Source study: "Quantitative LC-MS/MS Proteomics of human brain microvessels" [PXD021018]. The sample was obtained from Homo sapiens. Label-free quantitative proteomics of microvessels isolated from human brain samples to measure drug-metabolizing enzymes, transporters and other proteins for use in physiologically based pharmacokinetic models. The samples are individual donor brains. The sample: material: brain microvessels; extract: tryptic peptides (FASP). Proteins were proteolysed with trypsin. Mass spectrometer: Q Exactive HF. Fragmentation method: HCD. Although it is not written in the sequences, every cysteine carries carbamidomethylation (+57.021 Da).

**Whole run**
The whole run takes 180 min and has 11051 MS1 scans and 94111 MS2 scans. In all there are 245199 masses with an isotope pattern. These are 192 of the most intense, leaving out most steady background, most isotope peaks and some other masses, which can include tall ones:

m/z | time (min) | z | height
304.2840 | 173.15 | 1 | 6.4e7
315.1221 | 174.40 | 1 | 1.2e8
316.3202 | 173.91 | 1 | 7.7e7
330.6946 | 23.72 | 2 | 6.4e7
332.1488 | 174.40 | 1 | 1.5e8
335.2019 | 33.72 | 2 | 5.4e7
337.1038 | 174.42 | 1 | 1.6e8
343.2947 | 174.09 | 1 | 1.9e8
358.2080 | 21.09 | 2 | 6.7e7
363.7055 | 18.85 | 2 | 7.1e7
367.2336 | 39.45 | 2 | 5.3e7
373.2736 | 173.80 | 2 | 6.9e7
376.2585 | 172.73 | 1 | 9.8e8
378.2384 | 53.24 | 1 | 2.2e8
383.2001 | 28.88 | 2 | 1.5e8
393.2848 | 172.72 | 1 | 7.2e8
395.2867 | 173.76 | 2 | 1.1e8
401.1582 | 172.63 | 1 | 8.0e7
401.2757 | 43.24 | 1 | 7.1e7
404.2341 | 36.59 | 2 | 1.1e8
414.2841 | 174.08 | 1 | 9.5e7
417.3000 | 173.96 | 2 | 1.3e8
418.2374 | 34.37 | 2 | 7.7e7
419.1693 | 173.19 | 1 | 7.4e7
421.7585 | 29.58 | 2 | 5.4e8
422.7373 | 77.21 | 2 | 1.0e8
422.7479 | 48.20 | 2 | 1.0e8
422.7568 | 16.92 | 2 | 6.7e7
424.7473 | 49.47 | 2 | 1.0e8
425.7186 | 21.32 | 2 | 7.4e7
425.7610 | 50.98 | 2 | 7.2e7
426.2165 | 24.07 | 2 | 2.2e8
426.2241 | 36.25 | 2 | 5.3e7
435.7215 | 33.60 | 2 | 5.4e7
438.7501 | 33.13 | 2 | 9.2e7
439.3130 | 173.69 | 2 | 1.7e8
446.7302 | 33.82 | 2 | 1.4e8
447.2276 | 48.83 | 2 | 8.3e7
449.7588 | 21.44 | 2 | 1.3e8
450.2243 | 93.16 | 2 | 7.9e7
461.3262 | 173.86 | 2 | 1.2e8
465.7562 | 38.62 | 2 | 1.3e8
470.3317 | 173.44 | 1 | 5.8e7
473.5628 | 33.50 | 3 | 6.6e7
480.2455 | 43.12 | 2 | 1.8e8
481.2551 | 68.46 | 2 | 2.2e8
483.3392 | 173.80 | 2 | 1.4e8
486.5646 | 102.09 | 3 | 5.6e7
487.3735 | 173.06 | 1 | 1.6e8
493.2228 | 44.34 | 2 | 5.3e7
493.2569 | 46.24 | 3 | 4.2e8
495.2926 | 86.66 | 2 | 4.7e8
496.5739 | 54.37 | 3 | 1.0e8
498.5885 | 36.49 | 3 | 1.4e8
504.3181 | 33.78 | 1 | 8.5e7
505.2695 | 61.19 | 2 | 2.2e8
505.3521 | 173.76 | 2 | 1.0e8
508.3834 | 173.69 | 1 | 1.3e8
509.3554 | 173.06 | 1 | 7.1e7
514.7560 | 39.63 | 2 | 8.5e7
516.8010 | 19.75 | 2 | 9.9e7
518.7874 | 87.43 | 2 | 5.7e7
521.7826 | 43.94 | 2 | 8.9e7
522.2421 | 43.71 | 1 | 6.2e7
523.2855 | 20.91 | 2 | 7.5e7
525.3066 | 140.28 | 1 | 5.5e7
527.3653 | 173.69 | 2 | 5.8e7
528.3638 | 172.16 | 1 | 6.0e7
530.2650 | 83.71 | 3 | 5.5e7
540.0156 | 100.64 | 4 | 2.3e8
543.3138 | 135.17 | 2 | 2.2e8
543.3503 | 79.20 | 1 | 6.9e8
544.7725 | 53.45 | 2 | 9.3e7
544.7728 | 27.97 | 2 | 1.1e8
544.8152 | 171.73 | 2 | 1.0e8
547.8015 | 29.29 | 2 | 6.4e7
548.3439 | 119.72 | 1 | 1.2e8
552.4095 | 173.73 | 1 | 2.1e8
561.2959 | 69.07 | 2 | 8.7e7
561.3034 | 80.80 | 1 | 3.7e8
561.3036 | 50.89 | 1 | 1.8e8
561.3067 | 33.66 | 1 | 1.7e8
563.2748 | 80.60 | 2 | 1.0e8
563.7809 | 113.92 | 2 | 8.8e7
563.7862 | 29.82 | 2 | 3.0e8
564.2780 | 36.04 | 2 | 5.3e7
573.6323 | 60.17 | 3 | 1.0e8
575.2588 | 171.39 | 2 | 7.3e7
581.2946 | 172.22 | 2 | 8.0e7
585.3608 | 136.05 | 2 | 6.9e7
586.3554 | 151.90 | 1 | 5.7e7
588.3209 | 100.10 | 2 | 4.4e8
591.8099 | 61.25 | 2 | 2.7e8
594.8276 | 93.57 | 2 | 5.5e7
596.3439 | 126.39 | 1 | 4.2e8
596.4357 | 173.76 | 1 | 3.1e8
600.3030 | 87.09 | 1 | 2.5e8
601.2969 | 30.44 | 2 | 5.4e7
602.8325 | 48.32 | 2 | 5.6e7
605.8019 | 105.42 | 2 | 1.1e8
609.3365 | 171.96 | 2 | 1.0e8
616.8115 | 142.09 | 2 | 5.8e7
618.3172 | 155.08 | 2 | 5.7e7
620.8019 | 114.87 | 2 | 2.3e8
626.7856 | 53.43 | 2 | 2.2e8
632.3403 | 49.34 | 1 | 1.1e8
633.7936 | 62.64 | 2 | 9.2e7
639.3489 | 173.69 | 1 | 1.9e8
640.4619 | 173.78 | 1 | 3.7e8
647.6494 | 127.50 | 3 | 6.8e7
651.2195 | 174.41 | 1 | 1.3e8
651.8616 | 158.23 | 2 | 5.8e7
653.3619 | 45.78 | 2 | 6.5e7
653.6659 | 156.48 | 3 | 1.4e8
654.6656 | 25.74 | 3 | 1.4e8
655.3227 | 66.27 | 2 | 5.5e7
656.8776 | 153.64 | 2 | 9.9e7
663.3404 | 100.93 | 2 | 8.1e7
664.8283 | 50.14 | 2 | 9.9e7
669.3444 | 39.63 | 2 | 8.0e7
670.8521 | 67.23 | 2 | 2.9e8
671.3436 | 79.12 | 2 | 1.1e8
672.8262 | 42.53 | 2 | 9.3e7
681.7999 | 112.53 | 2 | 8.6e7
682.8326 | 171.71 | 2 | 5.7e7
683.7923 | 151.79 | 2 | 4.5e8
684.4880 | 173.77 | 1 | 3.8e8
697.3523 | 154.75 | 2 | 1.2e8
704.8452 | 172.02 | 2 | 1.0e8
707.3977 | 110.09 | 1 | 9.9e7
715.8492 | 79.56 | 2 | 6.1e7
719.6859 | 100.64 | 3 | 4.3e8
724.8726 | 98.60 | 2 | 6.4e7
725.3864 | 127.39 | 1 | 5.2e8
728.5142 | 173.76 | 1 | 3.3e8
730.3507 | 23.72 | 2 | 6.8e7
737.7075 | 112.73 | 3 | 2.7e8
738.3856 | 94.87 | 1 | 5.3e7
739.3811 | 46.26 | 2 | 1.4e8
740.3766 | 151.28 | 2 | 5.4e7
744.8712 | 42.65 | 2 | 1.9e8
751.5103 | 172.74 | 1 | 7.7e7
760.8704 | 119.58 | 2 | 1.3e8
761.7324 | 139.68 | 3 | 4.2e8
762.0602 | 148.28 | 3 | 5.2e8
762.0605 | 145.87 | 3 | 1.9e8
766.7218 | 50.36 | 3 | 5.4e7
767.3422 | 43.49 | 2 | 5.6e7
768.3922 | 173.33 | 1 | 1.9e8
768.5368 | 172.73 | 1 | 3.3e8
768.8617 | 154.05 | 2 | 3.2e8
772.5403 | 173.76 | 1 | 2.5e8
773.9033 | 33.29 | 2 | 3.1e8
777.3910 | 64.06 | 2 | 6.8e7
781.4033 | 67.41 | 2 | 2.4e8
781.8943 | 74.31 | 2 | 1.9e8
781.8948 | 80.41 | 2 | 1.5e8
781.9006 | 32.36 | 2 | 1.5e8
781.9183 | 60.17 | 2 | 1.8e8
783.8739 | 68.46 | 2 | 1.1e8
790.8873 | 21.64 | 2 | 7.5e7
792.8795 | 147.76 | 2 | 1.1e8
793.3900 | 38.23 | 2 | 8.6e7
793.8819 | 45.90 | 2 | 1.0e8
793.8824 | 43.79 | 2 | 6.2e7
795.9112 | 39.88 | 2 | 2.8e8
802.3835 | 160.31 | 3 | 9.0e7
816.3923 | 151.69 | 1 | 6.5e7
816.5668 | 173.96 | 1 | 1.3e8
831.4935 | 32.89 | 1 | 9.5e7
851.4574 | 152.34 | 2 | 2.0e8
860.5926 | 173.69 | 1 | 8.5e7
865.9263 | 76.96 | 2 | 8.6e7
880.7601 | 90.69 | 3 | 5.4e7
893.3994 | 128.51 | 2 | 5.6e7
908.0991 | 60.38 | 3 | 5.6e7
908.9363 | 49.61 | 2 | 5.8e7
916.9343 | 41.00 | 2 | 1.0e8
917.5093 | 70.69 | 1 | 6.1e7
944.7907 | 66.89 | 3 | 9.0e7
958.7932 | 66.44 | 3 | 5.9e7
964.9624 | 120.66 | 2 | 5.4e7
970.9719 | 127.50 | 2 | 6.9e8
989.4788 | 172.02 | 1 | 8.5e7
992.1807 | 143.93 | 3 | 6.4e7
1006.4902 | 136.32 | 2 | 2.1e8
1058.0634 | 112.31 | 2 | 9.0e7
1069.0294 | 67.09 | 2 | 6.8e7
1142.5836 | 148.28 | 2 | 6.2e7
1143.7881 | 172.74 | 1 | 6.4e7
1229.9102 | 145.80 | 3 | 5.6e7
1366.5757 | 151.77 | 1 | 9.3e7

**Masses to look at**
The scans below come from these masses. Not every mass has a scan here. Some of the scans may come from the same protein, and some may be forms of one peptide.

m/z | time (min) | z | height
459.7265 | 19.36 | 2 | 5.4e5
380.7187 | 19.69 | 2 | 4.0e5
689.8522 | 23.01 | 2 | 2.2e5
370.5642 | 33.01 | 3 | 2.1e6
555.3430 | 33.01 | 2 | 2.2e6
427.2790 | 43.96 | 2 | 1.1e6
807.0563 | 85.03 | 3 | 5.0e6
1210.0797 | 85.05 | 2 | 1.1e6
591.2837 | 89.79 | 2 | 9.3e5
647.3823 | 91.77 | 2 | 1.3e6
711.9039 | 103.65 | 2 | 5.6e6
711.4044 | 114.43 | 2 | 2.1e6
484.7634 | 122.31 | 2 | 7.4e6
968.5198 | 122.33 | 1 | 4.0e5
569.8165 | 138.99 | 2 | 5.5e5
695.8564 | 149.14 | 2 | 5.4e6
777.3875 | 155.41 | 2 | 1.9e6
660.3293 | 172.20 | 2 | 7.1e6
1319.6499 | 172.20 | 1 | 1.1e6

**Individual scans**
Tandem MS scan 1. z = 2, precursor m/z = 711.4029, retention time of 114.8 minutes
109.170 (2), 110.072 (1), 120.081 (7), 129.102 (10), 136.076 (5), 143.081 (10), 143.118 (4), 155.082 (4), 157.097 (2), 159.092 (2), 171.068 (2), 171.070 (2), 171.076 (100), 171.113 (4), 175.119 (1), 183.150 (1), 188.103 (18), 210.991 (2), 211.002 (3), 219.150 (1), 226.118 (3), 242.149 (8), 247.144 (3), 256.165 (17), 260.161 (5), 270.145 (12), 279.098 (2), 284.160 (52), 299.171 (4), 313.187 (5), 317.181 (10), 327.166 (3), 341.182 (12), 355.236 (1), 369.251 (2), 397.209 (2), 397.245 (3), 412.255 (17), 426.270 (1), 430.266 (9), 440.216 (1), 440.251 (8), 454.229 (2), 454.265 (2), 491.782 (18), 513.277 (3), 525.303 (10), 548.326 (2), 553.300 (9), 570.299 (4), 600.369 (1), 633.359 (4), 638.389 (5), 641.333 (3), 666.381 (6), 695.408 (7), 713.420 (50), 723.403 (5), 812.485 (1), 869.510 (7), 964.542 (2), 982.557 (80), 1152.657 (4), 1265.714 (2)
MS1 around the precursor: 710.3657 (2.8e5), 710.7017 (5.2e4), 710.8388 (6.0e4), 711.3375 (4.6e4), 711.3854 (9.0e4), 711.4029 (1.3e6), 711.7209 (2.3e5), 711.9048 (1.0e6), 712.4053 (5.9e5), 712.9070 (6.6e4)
Top hit: GVP(+15.99)GLP(+15.99)GVP(+15.99)GLLGP(+15.99)K
Estimated confidence: favoured, 75%
Competing matches: another sequence or form (outside chance, 25%)
Source protein: Collagen alpha-1(VIII) chain (COL8A1, P27658), if the peptide is right
What each peak is: [(260.161, "y2"), (317.181, "y3"), (430.266, "y4"), (600.369, "y6"), (713.420, "y7"), (812.485, "y8"), (869.510, "y9"), (982.557, "y10"), (491.782, "y10^2"), (548.326, "y11^2"), (1152.657, "y12"), (1265.714, "y13"), (633.359, "y13^2"), (157.097, "b2"), (270.145, "b3"), (327.166, "b4"), (440.251, "b5"), (553.300, "b6"), (299.171, "y3-H2O"), (412.255, "y4-H2O"), (129.102, "a2"), (242.149, "a3"), (525.303, "a6"), (143.081, "int P(+15.99)G-CO"), (143.118, "int GL-CO"), (171.076, "int P(+15.99)G"), (171.113, "int GL"), (284.160, "int P(+15.99)GL"), (341.182, "int GLP(+15.99)G"), (397.209, "int P(+15.99)GLP(+15.99)"), (397.245, "int P(+15.99)GLL"), (440.216, "int P(+15.99)GVP(+15.99)G"), (454.229, "int P(+15.99)GLP(+15.99)G"), (454.265, "int P(+15.99)GLLG")]

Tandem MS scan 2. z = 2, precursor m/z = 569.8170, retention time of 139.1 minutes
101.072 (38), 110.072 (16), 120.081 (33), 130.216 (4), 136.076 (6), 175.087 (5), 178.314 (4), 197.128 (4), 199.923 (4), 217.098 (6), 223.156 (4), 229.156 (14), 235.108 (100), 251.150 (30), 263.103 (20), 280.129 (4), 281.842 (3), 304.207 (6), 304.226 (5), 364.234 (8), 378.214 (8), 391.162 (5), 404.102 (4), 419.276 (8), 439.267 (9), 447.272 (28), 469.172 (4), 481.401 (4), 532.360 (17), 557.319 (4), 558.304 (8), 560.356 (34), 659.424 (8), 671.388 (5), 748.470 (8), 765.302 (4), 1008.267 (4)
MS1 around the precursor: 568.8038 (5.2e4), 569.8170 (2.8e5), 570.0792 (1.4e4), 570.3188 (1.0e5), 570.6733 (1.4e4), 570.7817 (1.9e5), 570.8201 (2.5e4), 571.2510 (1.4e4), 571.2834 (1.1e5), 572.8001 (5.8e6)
Top hit: DFQPVLHLVA
Estimated confidence: uncertain, 40%
Competing matches: another sequence or form (uncertain, 60%)
Source protein: Collagen alpha-1(XVIII) chain (COL18A1, P39060), if the peptide is right
What each peak is: [(439.267, "y4"), (748.470, "y7"), (263.103, "b2"), (391.162, "b3"), (235.108, "a2"), (197.128, "int PV"), (223.156, "int LH-CO"), (251.150, "int LH"), (364.234, "int LHL"), (447.272, "int PVLH"), (560.356, "int PVLHL"), (659.424, "int PVLHLV"), (101.072, "immonium Q"), (110.072, "immonium H"), (120.081, "immonium F")]

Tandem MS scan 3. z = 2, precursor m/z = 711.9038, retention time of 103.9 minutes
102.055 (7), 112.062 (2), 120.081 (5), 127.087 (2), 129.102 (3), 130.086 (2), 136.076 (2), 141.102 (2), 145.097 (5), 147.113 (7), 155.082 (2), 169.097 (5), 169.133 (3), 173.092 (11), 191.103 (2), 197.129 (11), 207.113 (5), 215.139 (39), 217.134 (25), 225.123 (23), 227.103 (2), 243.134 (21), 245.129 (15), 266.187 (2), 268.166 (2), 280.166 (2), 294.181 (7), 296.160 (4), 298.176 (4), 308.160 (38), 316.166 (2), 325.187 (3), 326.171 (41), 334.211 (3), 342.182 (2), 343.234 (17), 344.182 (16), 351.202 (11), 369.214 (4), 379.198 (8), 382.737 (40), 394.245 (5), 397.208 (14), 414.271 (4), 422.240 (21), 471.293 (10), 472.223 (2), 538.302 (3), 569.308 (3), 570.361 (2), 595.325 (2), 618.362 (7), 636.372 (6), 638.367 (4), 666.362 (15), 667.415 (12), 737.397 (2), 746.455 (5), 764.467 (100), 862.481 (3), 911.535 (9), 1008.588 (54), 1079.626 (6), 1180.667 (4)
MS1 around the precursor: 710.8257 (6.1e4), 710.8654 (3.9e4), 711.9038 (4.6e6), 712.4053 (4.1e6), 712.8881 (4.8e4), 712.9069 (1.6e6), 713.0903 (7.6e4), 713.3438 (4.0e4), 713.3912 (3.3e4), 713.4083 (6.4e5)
Top hit: ELTAPFPPVGAPVK
Estimated confidence: secure, 99%
Source protein: Collagen alpha-1(VIII) chain (COL8A1, P27658)
What each peak is: [(147.113, "y1"), (343.234, "y3"), (414.271, "y4"), (471.293, "y5"), (570.361, "y6"), (667.415, "y7"), (334.211, "y7^2"), (764.467, "y8"), (382.737, "y8^2"), (911.535, "y9"), (1008.588, "y10"), (1079.626, "y11"), (1180.667, "y12"), (243.134, "b2"), (344.182, "b3"), (129.102, "y1-H2O"), (130.086, "y1-NH3"), (225.123, "b2-H2O"), (326.171, "b3-H2O"), (397.208, "b4-H2O"), (102.055, "a1"), (215.139, "a2"), (141.102, "int AP-CO"), (145.097, "int TA-CO"), (155.082, "int TA-H2O"), (169.097, "int AP"), (169.133, "int PV-CO"), (173.092, "int TA"), (197.129, "int PV"), (217.134, "int PF-CO"), (245.129, "int PF"), (268.166, "int APV"), (294.181, "int PPV"), (316.166, "int APF"), (325.187, "int PVGA"), (342.182, "int PFP"), (351.202, "int PPVG"), (422.240, "int PPVGA"), (538.302, "int PFPPV"), (595.325, "int PFPPVG"), (120.081, "immonium F")]

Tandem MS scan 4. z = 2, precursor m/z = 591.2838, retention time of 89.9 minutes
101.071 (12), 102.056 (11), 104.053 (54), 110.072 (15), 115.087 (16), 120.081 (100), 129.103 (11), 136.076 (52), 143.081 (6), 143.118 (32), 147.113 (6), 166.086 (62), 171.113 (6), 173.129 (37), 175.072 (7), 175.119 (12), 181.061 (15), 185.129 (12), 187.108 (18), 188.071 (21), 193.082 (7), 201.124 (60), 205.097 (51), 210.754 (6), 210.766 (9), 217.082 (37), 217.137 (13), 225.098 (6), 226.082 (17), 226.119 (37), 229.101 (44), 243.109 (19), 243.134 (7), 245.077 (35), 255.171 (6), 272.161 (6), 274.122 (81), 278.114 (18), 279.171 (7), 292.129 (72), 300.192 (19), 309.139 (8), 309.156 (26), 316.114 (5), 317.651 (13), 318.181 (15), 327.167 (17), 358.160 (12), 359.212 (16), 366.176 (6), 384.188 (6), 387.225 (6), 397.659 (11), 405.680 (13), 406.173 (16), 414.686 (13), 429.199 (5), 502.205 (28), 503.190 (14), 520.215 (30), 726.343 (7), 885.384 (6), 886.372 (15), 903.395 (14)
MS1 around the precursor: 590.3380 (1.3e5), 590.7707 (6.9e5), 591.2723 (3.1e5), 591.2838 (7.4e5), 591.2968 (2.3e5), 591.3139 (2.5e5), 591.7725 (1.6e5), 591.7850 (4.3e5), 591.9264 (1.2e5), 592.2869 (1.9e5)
Top hit: QNYNPQTGIF
Estimated confidence: secure, 99%
Source protein: Collagen alpha-1(VIII) chain (COL8A1, P27658)
What each peak is: [(166.086, "y1"), (279.171, "y2"), (243.109, "b2"), (406.173, "b3"), (520.215, "b4"), (903.395, "b8"), (318.181, "y3-H2O"), (225.098, "b2-H2O"), (226.082, "b2-NH3"), (502.205, "b4-H2O"), (503.190, "b4-NH3"), (885.384, "b8-H2O"), (886.372, "b8-NH3"), (101.071, "a1"), (272.161, "int TGI"), (309.156, "int PQT-H2O"), (327.167, "int PQT"), (384.188, "int PQTG"), (120.081, "immonium F"), (136.076, "immonium Y")]

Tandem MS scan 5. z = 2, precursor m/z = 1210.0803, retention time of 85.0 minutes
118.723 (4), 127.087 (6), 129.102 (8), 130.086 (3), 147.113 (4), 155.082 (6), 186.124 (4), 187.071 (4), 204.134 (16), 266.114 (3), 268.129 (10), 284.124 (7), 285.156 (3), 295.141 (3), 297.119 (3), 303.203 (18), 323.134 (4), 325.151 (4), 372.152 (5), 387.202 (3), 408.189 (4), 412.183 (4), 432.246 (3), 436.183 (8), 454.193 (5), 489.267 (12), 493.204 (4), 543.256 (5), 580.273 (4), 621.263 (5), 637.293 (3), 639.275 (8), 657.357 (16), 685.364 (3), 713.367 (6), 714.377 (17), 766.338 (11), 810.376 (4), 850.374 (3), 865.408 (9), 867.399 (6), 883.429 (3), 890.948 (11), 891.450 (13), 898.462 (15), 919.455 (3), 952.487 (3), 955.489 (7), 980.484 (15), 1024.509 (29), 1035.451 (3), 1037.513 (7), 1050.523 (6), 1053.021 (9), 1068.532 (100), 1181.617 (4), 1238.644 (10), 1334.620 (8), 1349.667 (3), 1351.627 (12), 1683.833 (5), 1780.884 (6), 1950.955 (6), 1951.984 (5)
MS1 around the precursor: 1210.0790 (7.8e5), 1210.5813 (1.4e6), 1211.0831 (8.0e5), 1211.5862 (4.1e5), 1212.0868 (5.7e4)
Top hit: RTTDMMFGGKQVVVCGYGEVGK
Estimated confidence: favoured, 80%
Competing matches: another sequence or form (outside chance, 20%)
What each peak is: [(147.113, "y1"), (204.134, "y2"), (303.203, "y3"), (432.246, "y4"), (489.267, "y5"), (129.102, "y1-H2O"), (130.086, "y1-NH3"), (186.124, "y2-H2O")]

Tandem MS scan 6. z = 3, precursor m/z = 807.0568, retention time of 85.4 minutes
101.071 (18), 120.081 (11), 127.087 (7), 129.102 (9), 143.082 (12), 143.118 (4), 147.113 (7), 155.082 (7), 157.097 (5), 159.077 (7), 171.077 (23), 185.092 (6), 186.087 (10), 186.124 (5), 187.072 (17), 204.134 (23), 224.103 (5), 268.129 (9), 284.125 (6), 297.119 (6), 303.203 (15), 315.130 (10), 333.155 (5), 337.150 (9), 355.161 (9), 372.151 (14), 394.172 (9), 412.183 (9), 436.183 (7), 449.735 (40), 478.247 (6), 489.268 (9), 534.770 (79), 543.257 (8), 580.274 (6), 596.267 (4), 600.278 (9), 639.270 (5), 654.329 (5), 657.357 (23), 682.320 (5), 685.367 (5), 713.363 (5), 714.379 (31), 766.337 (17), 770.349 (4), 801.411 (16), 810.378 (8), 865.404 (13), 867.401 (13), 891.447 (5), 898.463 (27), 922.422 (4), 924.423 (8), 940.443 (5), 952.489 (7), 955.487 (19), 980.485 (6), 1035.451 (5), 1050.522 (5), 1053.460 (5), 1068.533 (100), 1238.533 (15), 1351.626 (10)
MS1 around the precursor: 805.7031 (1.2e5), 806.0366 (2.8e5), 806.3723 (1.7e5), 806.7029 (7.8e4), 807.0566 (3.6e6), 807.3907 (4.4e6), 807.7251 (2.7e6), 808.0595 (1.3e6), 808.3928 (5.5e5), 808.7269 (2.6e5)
Top hit: RTTDMMFGGKQVVVCGYGEVGK
Estimated confidence: uncertain, 60%
Competing matches: another sequence or form (uncertain, 40%)
What each peak is: [(147.113, "y1"), (204.134, "y2"), (303.203, "y3"), (489.268, "y5"), (129.102, "y1-H2O"), (186.124, "y2-H2O"), (101.071, "immonium Q"), (120.081, "immonium F")]

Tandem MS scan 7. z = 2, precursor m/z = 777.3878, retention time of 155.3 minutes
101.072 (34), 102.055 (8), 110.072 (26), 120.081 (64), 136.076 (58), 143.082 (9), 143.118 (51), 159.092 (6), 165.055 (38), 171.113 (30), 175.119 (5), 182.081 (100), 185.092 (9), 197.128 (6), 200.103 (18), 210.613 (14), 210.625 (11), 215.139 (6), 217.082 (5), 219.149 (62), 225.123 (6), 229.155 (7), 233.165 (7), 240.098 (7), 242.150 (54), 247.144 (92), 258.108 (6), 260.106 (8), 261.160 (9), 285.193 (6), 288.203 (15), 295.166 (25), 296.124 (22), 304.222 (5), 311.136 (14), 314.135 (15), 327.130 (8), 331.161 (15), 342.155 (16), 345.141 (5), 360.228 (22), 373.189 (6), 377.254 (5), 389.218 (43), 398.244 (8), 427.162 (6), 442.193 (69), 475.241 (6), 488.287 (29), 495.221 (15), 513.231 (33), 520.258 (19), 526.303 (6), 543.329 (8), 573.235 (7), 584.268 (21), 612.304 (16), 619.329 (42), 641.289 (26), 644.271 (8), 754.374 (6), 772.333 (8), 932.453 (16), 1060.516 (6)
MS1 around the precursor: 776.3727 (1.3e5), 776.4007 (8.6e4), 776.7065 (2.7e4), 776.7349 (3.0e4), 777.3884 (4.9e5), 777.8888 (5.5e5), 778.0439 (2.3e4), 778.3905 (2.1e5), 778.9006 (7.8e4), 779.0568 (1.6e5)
Top hit: VFLQMPSEQAAGLY
Estimated confidence: secure, 99%
Source protein: Collagen alpha-1(VIII) chain (COL8A1, P27658)
What each peak is: [(182.081, "y1"), (295.166, "y2"), (247.144, "b2"), (360.228, "b3"), (488.287, "b4"), (619.329, "b5"), (932.453, "b8"), (1060.516, "b9"), (219.149, "a2"), (200.103, "int AAG"), (242.150, "int AGL"), (296.124, "int PSE-H2O"), (314.135, "int PSE"), (327.130, "int SEQ-H2O"), (345.141, "int SEQ"), (373.189, "int LQM"), (389.218, "int FLQ"), (442.193, "int PSEQ"), (513.231, "int PSEQA"), (520.258, "int FLQM"), (584.268, "int PSEQAA"), (101.072, "immonium Q"), (102.055, "immonium E"), (120.081, "immonium F"), (136.076, "immonium Y")]

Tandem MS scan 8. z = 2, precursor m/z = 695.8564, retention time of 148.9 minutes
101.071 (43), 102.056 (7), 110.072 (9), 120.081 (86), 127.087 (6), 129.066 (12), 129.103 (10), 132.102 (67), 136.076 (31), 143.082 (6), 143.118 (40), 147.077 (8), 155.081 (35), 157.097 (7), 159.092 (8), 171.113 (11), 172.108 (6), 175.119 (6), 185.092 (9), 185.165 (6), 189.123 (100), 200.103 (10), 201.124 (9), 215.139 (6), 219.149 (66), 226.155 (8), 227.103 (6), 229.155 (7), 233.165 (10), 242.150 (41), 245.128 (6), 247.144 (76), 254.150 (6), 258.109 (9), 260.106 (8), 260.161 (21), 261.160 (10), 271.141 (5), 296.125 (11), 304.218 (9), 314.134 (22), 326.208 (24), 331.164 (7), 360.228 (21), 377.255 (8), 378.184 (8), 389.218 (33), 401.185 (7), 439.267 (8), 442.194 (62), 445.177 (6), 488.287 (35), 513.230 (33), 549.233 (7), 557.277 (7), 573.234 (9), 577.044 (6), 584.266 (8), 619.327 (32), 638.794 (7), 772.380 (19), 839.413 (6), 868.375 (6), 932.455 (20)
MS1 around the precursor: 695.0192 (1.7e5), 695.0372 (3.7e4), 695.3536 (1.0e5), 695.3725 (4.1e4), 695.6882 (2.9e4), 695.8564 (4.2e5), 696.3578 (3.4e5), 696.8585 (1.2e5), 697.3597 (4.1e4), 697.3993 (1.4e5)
Relative to scan 7, this peptide measures about 163.06 Da lighter. Recurring here: scan 7's b2, b3, b4, b5 and b8. Moved by the same mass: that scan's y2 to 132.102 (y1 here).
Top hit: VFLQMPSEQAAGL
Estimated confidence: secure, 99%
Source protein: Collagen alpha-1(VIII) chain (COL8A1, P27658)
What each peak is: [(132.102, "y1"), (189.123, "y2"), (260.161, "y3"), (772.380, "y8"), (247.144, "b2"), (360.228, "b3"), (488.287, "b4"), (619.327, "b5"), (932.455, "b8"), (171.113, "y2-H2O"), (242.150, "y3-H2O"), (219.149, "a2"), (129.066, "int AG"), (143.082, "int AA"), (157.097, "int PS-CO"), (172.108, "int QA-CO"), (185.092, "int PS"), (200.103, "int QA"), (233.165, "int FL-CO"), (258.109, "int EQ"), (260.106, "int QM"), (261.160, "int FL"), (271.141, "int QAA"), (296.125, "int PSE-H2O"), (314.134, "int PSE"), (389.218, "int FLQ"), (442.194, "int PSEQ"), (445.177, "int MPSE"), (513.230, "int PSEQA"), (584.266, "int PSEQAA"), (101.071, "immonium Q"), (102.056, "immonium E"), (120.081, "immonium F")]

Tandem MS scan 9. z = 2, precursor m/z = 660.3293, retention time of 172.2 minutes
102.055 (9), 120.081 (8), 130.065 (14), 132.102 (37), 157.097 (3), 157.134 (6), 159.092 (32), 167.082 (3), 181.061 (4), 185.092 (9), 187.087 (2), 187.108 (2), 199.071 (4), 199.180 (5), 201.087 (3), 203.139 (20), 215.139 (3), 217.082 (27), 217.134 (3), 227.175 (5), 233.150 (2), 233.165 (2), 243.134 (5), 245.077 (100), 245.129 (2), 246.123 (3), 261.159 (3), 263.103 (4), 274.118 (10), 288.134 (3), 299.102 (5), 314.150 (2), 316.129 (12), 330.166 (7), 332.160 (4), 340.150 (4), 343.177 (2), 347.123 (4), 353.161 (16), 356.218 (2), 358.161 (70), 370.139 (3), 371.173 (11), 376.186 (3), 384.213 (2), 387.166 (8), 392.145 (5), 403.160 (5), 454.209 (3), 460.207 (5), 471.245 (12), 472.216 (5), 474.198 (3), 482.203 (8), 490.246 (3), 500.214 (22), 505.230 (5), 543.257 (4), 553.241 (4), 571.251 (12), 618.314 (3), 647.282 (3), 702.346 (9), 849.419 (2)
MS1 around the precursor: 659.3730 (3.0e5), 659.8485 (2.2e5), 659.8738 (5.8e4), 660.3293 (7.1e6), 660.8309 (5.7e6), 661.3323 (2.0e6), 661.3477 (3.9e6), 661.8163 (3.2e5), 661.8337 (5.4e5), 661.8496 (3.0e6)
Top hit: DELLFPSWEAL
Estimated confidence: secure, 99%
Source protein: Collagen alpha-1(XVIII) chain (COL18A1, P39060)
What each peak is: [(132.102, "y1"), (203.139, "y2"), (702.346, "y6"), (849.419, "y7"), (245.077, "b2"), (358.161, "b3"), (471.245, "b4"), (618.314, "b5"), (340.150, "b3-H2O"), (217.082, "a2"), (330.166, "a3"), (157.097, "int PS-CO"), (167.082, "int PS-H2O"), (185.092, "int PS"), (199.180, "int LL-CO"), (201.087, "int EA"), (215.139, "int EL-CO"), (217.134, "int FP-CO"), (227.175, "int LL"), (233.165, "int LF-CO"), (243.134, "int EL"), (245.129, "int FP"), (246.123, "int SW-CO"), (261.159, "int LF"), (274.118, "int SW"), (288.134, "int WE-CO"), (314.150, "int FPS-H2O"), (316.129, "int WE"), (332.160, "int FPS"), (353.161, "int PSW-H2O"), (356.218, "int ELL"), (371.173, "int PSW"), (387.166, "int WEA"), (403.160, "int SWE"), (474.198, "int SWEA"), (500.214, "int PSWE"), (571.251, "int PSWEA"), (102.055, "immonium E"), (120.081, "immonium F"), (159.092, "immonium W")]

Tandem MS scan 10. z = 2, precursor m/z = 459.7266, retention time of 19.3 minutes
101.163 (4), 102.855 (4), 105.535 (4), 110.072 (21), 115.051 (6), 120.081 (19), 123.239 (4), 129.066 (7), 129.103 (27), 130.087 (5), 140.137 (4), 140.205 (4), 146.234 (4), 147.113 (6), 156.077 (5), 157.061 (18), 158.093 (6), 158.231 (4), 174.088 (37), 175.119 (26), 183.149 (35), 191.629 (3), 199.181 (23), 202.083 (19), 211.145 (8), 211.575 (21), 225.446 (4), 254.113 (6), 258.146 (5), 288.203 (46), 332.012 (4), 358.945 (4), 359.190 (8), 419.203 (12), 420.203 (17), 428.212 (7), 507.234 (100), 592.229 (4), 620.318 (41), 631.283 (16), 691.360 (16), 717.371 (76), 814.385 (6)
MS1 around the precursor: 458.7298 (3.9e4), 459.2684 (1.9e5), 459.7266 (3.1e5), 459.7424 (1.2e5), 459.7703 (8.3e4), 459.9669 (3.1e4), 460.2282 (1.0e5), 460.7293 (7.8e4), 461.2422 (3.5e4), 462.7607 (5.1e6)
Top hit: NSPLSGGMR
Estimated confidence: secure, 99%
Source protein: Collagen alpha-1(XVIII) chain (COL18A1, P39060)
What each peak is: [(175.119, "y1"), (420.203, "y4"), (507.234, "y5"), (620.318, "y6"), (717.371, "y7"), (359.190, "y7^2"), (202.083, "b2"), (158.093, "y1-NH3"), (174.088, "a2"), (115.051, "int GG"), (183.149, "int PL-CO"), (211.145, "int PL"), (258.146, "int LSG")]

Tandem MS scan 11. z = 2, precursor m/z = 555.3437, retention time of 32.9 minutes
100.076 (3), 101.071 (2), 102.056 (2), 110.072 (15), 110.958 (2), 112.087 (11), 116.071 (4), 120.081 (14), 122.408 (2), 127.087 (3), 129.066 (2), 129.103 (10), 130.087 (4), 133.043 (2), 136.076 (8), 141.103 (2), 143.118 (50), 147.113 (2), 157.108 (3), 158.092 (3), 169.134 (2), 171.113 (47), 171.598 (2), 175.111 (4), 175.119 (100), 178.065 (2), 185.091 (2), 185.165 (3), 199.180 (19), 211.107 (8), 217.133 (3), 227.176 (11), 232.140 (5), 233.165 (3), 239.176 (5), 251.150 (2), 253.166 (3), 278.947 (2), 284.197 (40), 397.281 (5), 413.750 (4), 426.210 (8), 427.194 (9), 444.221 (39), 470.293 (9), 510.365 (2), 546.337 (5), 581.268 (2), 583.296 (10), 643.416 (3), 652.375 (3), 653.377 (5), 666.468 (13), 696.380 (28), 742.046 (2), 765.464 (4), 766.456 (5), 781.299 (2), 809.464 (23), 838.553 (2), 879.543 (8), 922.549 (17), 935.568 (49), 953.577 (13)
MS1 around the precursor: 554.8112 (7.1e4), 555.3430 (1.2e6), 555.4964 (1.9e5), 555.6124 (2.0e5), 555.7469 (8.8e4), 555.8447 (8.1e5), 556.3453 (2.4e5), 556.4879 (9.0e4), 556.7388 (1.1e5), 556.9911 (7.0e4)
Top hit: AVLLLRPGDR
Estimated confidence: secure, 99%
Source protein: Collagen alpha-1(VIII) chain (COL8A1, P27658)
What each peak is: [(175.119, "y1"), (444.221, "y4"), (413.750, "y7^2"), (470.293, "y8^2"), (171.113, "b2"), (284.197, "b3"), (397.281, "b4"), (510.365, "b5"), (666.468, "b6"), (935.568, "b9"), (157.108, "y1-H2O"), (158.092, "y1-NH3"), (426.210, "y4-H2O"), (427.194, "y4-NH3"), (583.296, "y5-NH3"), (696.380, "y6-NH3"), (809.464, "y7-NH3"), (922.549, "y8-NH3"), (143.118, "a2"), (546.337, "precursor-H2O^2"), (199.180, "int LL-CO"), (227.176, "int LL"), (112.087, "immonium R-NH3")]

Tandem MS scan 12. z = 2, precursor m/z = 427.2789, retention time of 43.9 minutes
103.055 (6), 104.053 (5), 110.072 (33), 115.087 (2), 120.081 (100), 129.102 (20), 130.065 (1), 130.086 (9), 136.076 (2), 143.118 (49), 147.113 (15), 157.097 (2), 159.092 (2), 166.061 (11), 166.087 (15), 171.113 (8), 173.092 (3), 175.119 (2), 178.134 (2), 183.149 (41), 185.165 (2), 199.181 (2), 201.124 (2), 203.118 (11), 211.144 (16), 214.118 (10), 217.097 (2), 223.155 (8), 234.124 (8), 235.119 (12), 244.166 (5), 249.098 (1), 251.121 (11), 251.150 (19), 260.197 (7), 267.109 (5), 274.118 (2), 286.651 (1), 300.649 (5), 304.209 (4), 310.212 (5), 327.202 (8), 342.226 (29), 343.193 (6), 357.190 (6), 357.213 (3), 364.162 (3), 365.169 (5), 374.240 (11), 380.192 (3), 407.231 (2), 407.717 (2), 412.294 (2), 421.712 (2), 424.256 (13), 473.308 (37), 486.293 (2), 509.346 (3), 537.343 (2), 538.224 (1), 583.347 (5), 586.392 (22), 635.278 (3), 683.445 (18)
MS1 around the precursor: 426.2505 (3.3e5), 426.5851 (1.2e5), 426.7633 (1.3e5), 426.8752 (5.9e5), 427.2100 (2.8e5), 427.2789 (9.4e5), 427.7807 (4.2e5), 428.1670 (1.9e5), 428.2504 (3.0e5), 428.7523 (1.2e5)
Top hit: AVPIVNLK
Estimated confidence: secure, 99%
Source protein: Collagen alpha-1(XVIII) chain (COL18A1, P39060)
What each peak is: [(147.113, "y1"), (260.197, "y2"), (374.240, "y3"), (473.308, "y4"), (586.392, "y5"), (683.445, "y6"), (342.226, "y6^2"), (171.113, "b2"), (129.102, "y1-H2O"), (130.086, "y1-NH3"), (357.213, "y3-NH3"), (143.118, "a2"), (310.212, "int VPI"), (327.202, "int IVN"), (424.256, "int PIVN"), (537.343, "int PIVNL")]

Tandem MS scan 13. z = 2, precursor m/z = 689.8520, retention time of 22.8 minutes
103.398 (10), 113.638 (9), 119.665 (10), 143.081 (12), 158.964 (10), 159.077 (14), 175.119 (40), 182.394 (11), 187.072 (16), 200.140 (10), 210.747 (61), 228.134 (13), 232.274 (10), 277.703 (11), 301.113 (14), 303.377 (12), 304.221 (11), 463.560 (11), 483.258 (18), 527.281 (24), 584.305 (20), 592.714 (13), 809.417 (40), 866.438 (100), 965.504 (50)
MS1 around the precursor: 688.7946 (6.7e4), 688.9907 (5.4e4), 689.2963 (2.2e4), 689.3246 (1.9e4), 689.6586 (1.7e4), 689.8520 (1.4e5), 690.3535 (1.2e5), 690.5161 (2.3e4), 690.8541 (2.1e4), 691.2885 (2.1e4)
Top hit: GEGGIVGPQGP(+15.99)P(+15.99)GPK
Estimated confidence: outside chance, 35%
Competing matches: GEGGIVGPQGPP(+15.99)GP(+15.99)K (outside chance, 35%); another sequence or form (outside chance, 30%)
Source protein: Collagen alpha-1(VIII) chain (COL8A1, P27658), if the peptide is right
What each peak is for the leading candidate: [(527.281, "y5"), (584.305, "y6"), (809.417, "y8"), (866.438, "y9"), (965.504, "y10"), (483.258, "y10^2"), (187.072, "b2"), (301.113, "b4"), (159.077, "a2"), (228.134, "int GGI")]

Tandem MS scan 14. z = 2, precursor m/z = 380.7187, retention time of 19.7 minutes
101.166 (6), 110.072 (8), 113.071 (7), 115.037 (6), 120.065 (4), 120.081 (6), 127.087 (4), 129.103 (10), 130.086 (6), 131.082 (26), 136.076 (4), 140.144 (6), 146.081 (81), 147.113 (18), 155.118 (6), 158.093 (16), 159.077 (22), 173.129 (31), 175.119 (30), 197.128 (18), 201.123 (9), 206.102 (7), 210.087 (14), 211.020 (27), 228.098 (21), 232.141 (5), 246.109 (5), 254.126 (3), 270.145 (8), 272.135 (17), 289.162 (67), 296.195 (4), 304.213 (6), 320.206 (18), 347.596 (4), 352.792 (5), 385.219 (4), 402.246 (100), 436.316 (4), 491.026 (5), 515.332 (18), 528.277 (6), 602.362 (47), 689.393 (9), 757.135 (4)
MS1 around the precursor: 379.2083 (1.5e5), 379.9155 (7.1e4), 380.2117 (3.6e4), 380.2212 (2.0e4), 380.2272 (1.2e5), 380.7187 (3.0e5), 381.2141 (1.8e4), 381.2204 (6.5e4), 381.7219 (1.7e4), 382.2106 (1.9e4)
Top hit: ASSLLGGR
Estimated confidence: secure, 99%
Source protein: Collagen alpha-1(XVIII) chain (COL18A1, P39060)
What each peak is: [(175.119, "y1"), (232.141, "y2"), (289.162, "y3"), (402.246, "y4"), (515.332, "y5"), (602.362, "y6"), (689.393, "y7"), (159.077, "b2"), (246.109, "b3"), (158.093, "y1-NH3"), (272.135, "y3-NH3"), (385.219, "y4-NH3"), (228.098, "b3-H2O"), (131.082, "a2"), (173.129, "int SL-CO"), (201.123, "int SL")]

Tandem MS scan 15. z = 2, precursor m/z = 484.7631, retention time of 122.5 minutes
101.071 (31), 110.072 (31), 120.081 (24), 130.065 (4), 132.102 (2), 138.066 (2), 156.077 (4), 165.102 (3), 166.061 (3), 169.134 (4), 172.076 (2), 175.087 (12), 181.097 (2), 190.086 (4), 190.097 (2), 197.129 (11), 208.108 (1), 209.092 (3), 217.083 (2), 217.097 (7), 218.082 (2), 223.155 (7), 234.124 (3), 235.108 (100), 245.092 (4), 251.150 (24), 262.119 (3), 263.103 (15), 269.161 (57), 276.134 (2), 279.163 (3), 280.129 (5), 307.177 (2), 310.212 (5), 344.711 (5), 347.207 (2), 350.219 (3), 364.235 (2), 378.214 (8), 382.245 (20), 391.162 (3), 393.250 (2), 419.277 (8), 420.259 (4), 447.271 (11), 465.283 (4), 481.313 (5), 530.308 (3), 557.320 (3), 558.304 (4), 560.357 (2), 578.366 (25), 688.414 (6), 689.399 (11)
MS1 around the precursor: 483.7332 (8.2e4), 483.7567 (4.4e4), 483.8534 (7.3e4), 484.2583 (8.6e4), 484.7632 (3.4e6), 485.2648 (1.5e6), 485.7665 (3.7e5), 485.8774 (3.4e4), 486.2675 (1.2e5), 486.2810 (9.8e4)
Top hit: DFQPVLHL
Estimated confidence: secure, 99%
Source protein: Collagen alpha-1(XVIII) chain (COL18A1, P39060)
What each peak is: [(132.102, "y1"), (269.161, "y2"), (382.245, "y3"), (481.313, "y4"), (578.366, "y5"), (263.103, "b2"), (391.162, "b3"), (251.150, "y2-H2O"), (364.235, "y3-H2O"), (689.399, "y6-NH3"), (245.092, "b2-H2O"), (235.108, "a2"), (169.134, "int PV-CO"), (197.129, "int PV"), (276.134, "int FQ"), (310.212, "int PVL"), (350.219, "int VLH"), (447.271, "int PVLH"), (101.071, "immonium Q"), (110.072, "immonium H"), (120.081, "immonium F")]

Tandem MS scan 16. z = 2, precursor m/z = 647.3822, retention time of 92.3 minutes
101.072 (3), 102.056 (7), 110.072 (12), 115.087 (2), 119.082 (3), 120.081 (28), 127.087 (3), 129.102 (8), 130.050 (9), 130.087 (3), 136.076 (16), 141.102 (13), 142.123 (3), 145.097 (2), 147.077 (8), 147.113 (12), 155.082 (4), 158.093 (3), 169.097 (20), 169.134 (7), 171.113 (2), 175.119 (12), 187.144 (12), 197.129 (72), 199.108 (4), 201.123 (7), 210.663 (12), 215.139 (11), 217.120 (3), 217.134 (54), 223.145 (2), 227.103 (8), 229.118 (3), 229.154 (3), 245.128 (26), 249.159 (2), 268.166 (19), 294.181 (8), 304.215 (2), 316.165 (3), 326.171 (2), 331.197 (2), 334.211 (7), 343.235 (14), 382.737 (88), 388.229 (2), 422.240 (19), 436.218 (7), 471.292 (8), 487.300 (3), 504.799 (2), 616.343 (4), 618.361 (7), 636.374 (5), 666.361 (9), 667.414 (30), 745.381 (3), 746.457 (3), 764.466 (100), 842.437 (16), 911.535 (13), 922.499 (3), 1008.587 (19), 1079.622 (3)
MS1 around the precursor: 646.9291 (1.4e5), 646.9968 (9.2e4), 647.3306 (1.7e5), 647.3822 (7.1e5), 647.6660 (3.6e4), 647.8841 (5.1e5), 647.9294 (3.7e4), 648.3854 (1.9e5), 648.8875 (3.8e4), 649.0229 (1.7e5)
Compared with scan 3, the neutral mass is about 129.04 Da lighter. Recurring here: scan 3's y5, y7, y7^2, y8, y8^2, y9, y10 and y11. Moved by the same mass: that scan's b3 to 215.139 (b2 here).
Top hit: LTAPFPPVGAPVK
Estimated confidence: secure, 99%
Source protein: Collagen alpha-1(VIII) chain (COL8A1, P27658)
What each peak is: [(147.113, "y1"), (343.235, "y3"), (471.292, "y5"), (667.414, "y7"), (334.211, "y7^2"), (764.466, "y8"), (382.737, "y8^2"), (911.535, "y9"), (1008.587, "y10"), (504.799, "y10^2"), (1079.622, "y11"), (215.139, "b2"), (129.102, "y1-H2O"), (130.087, "y1-NH3"), (229.154, "y2-NH3"), (197.129, "b2-H2O"), (268.166, "b3-H2O"), (187.144, "a2"), (141.102, "int AP-CO"), (169.097, "int AP"), (217.134, "int PF-CO"), (245.128, "int PF"), (294.181, "int PPV"), (316.165, "int APF"), (422.240, "int PPVGA"), (120.081, "immonium F")]

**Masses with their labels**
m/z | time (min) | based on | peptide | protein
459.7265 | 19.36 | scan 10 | NSPLSGGMR | COL18A1
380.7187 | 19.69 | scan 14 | ASSLLGGR | COL18A1
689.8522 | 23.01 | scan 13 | GEGGIVGPQGP(+15.99)P(+15.99)GPK (only a guess) | COL8A1, if the peptide is right
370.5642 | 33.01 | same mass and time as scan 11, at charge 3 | AVLLLRPGDR | COL8A1
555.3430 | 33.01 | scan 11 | AVLLLRPGDR | COL8A1
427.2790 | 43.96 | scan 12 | AVPIVNLK | COL18A1
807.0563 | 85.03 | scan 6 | RTTDMMFGGKQVVVCGYGEVGK (uncertain) | -
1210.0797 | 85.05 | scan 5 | RTTDMMFGGKQVVVCGYGEVGK (uncertain) | -
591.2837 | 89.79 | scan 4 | QNYNPQTGIF | COL8A1
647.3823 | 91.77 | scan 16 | LTAPFPPVGAPVK | COL8A1
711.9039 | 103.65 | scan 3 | ELTAPFPPVGAPVK | COL8A1
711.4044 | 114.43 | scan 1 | GVP(+15.99)GLP(+15.99)GVP(+15.99)GLLGP(+15.99)K (uncertain) | COL8A1, if the peptide is right
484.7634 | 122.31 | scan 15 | DFQPVLHL | COL18A1
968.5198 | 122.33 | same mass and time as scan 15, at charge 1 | DFQPVLHL | COL18A1
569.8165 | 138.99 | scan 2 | DFQPVLHLVA (only a guess) | COL18A1, if the peptide is right
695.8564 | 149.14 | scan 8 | VFLQMPSEQAAGL | COL8A1
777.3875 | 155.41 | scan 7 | VFLQMPSEQAAGLY | COL8A1
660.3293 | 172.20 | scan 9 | DELLFPSWEAL | COL18A1
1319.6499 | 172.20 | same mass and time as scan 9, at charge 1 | DELLFPSWEAL | COL18A1

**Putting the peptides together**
- Scans 3, 4, 7, 8, 11 and 16: 6 peptides of Collagen alpha-1(VIII) chain (COL8A1, P27658). These scans cover residues 621-634, 644-653 and 704-727 of its 744 residues. Scans 1 and 13 may belong here too.
- Scans 9, 10, 12, 14 and 15: 5 peptides of Collagen alpha-1(XVIII) chain (COL18A1, P39060). These scans cover residues 1576-1583, 1587-1595, 1639-1657 and 1720-1727 of its 1754 residues. Scan 2 may belong here too.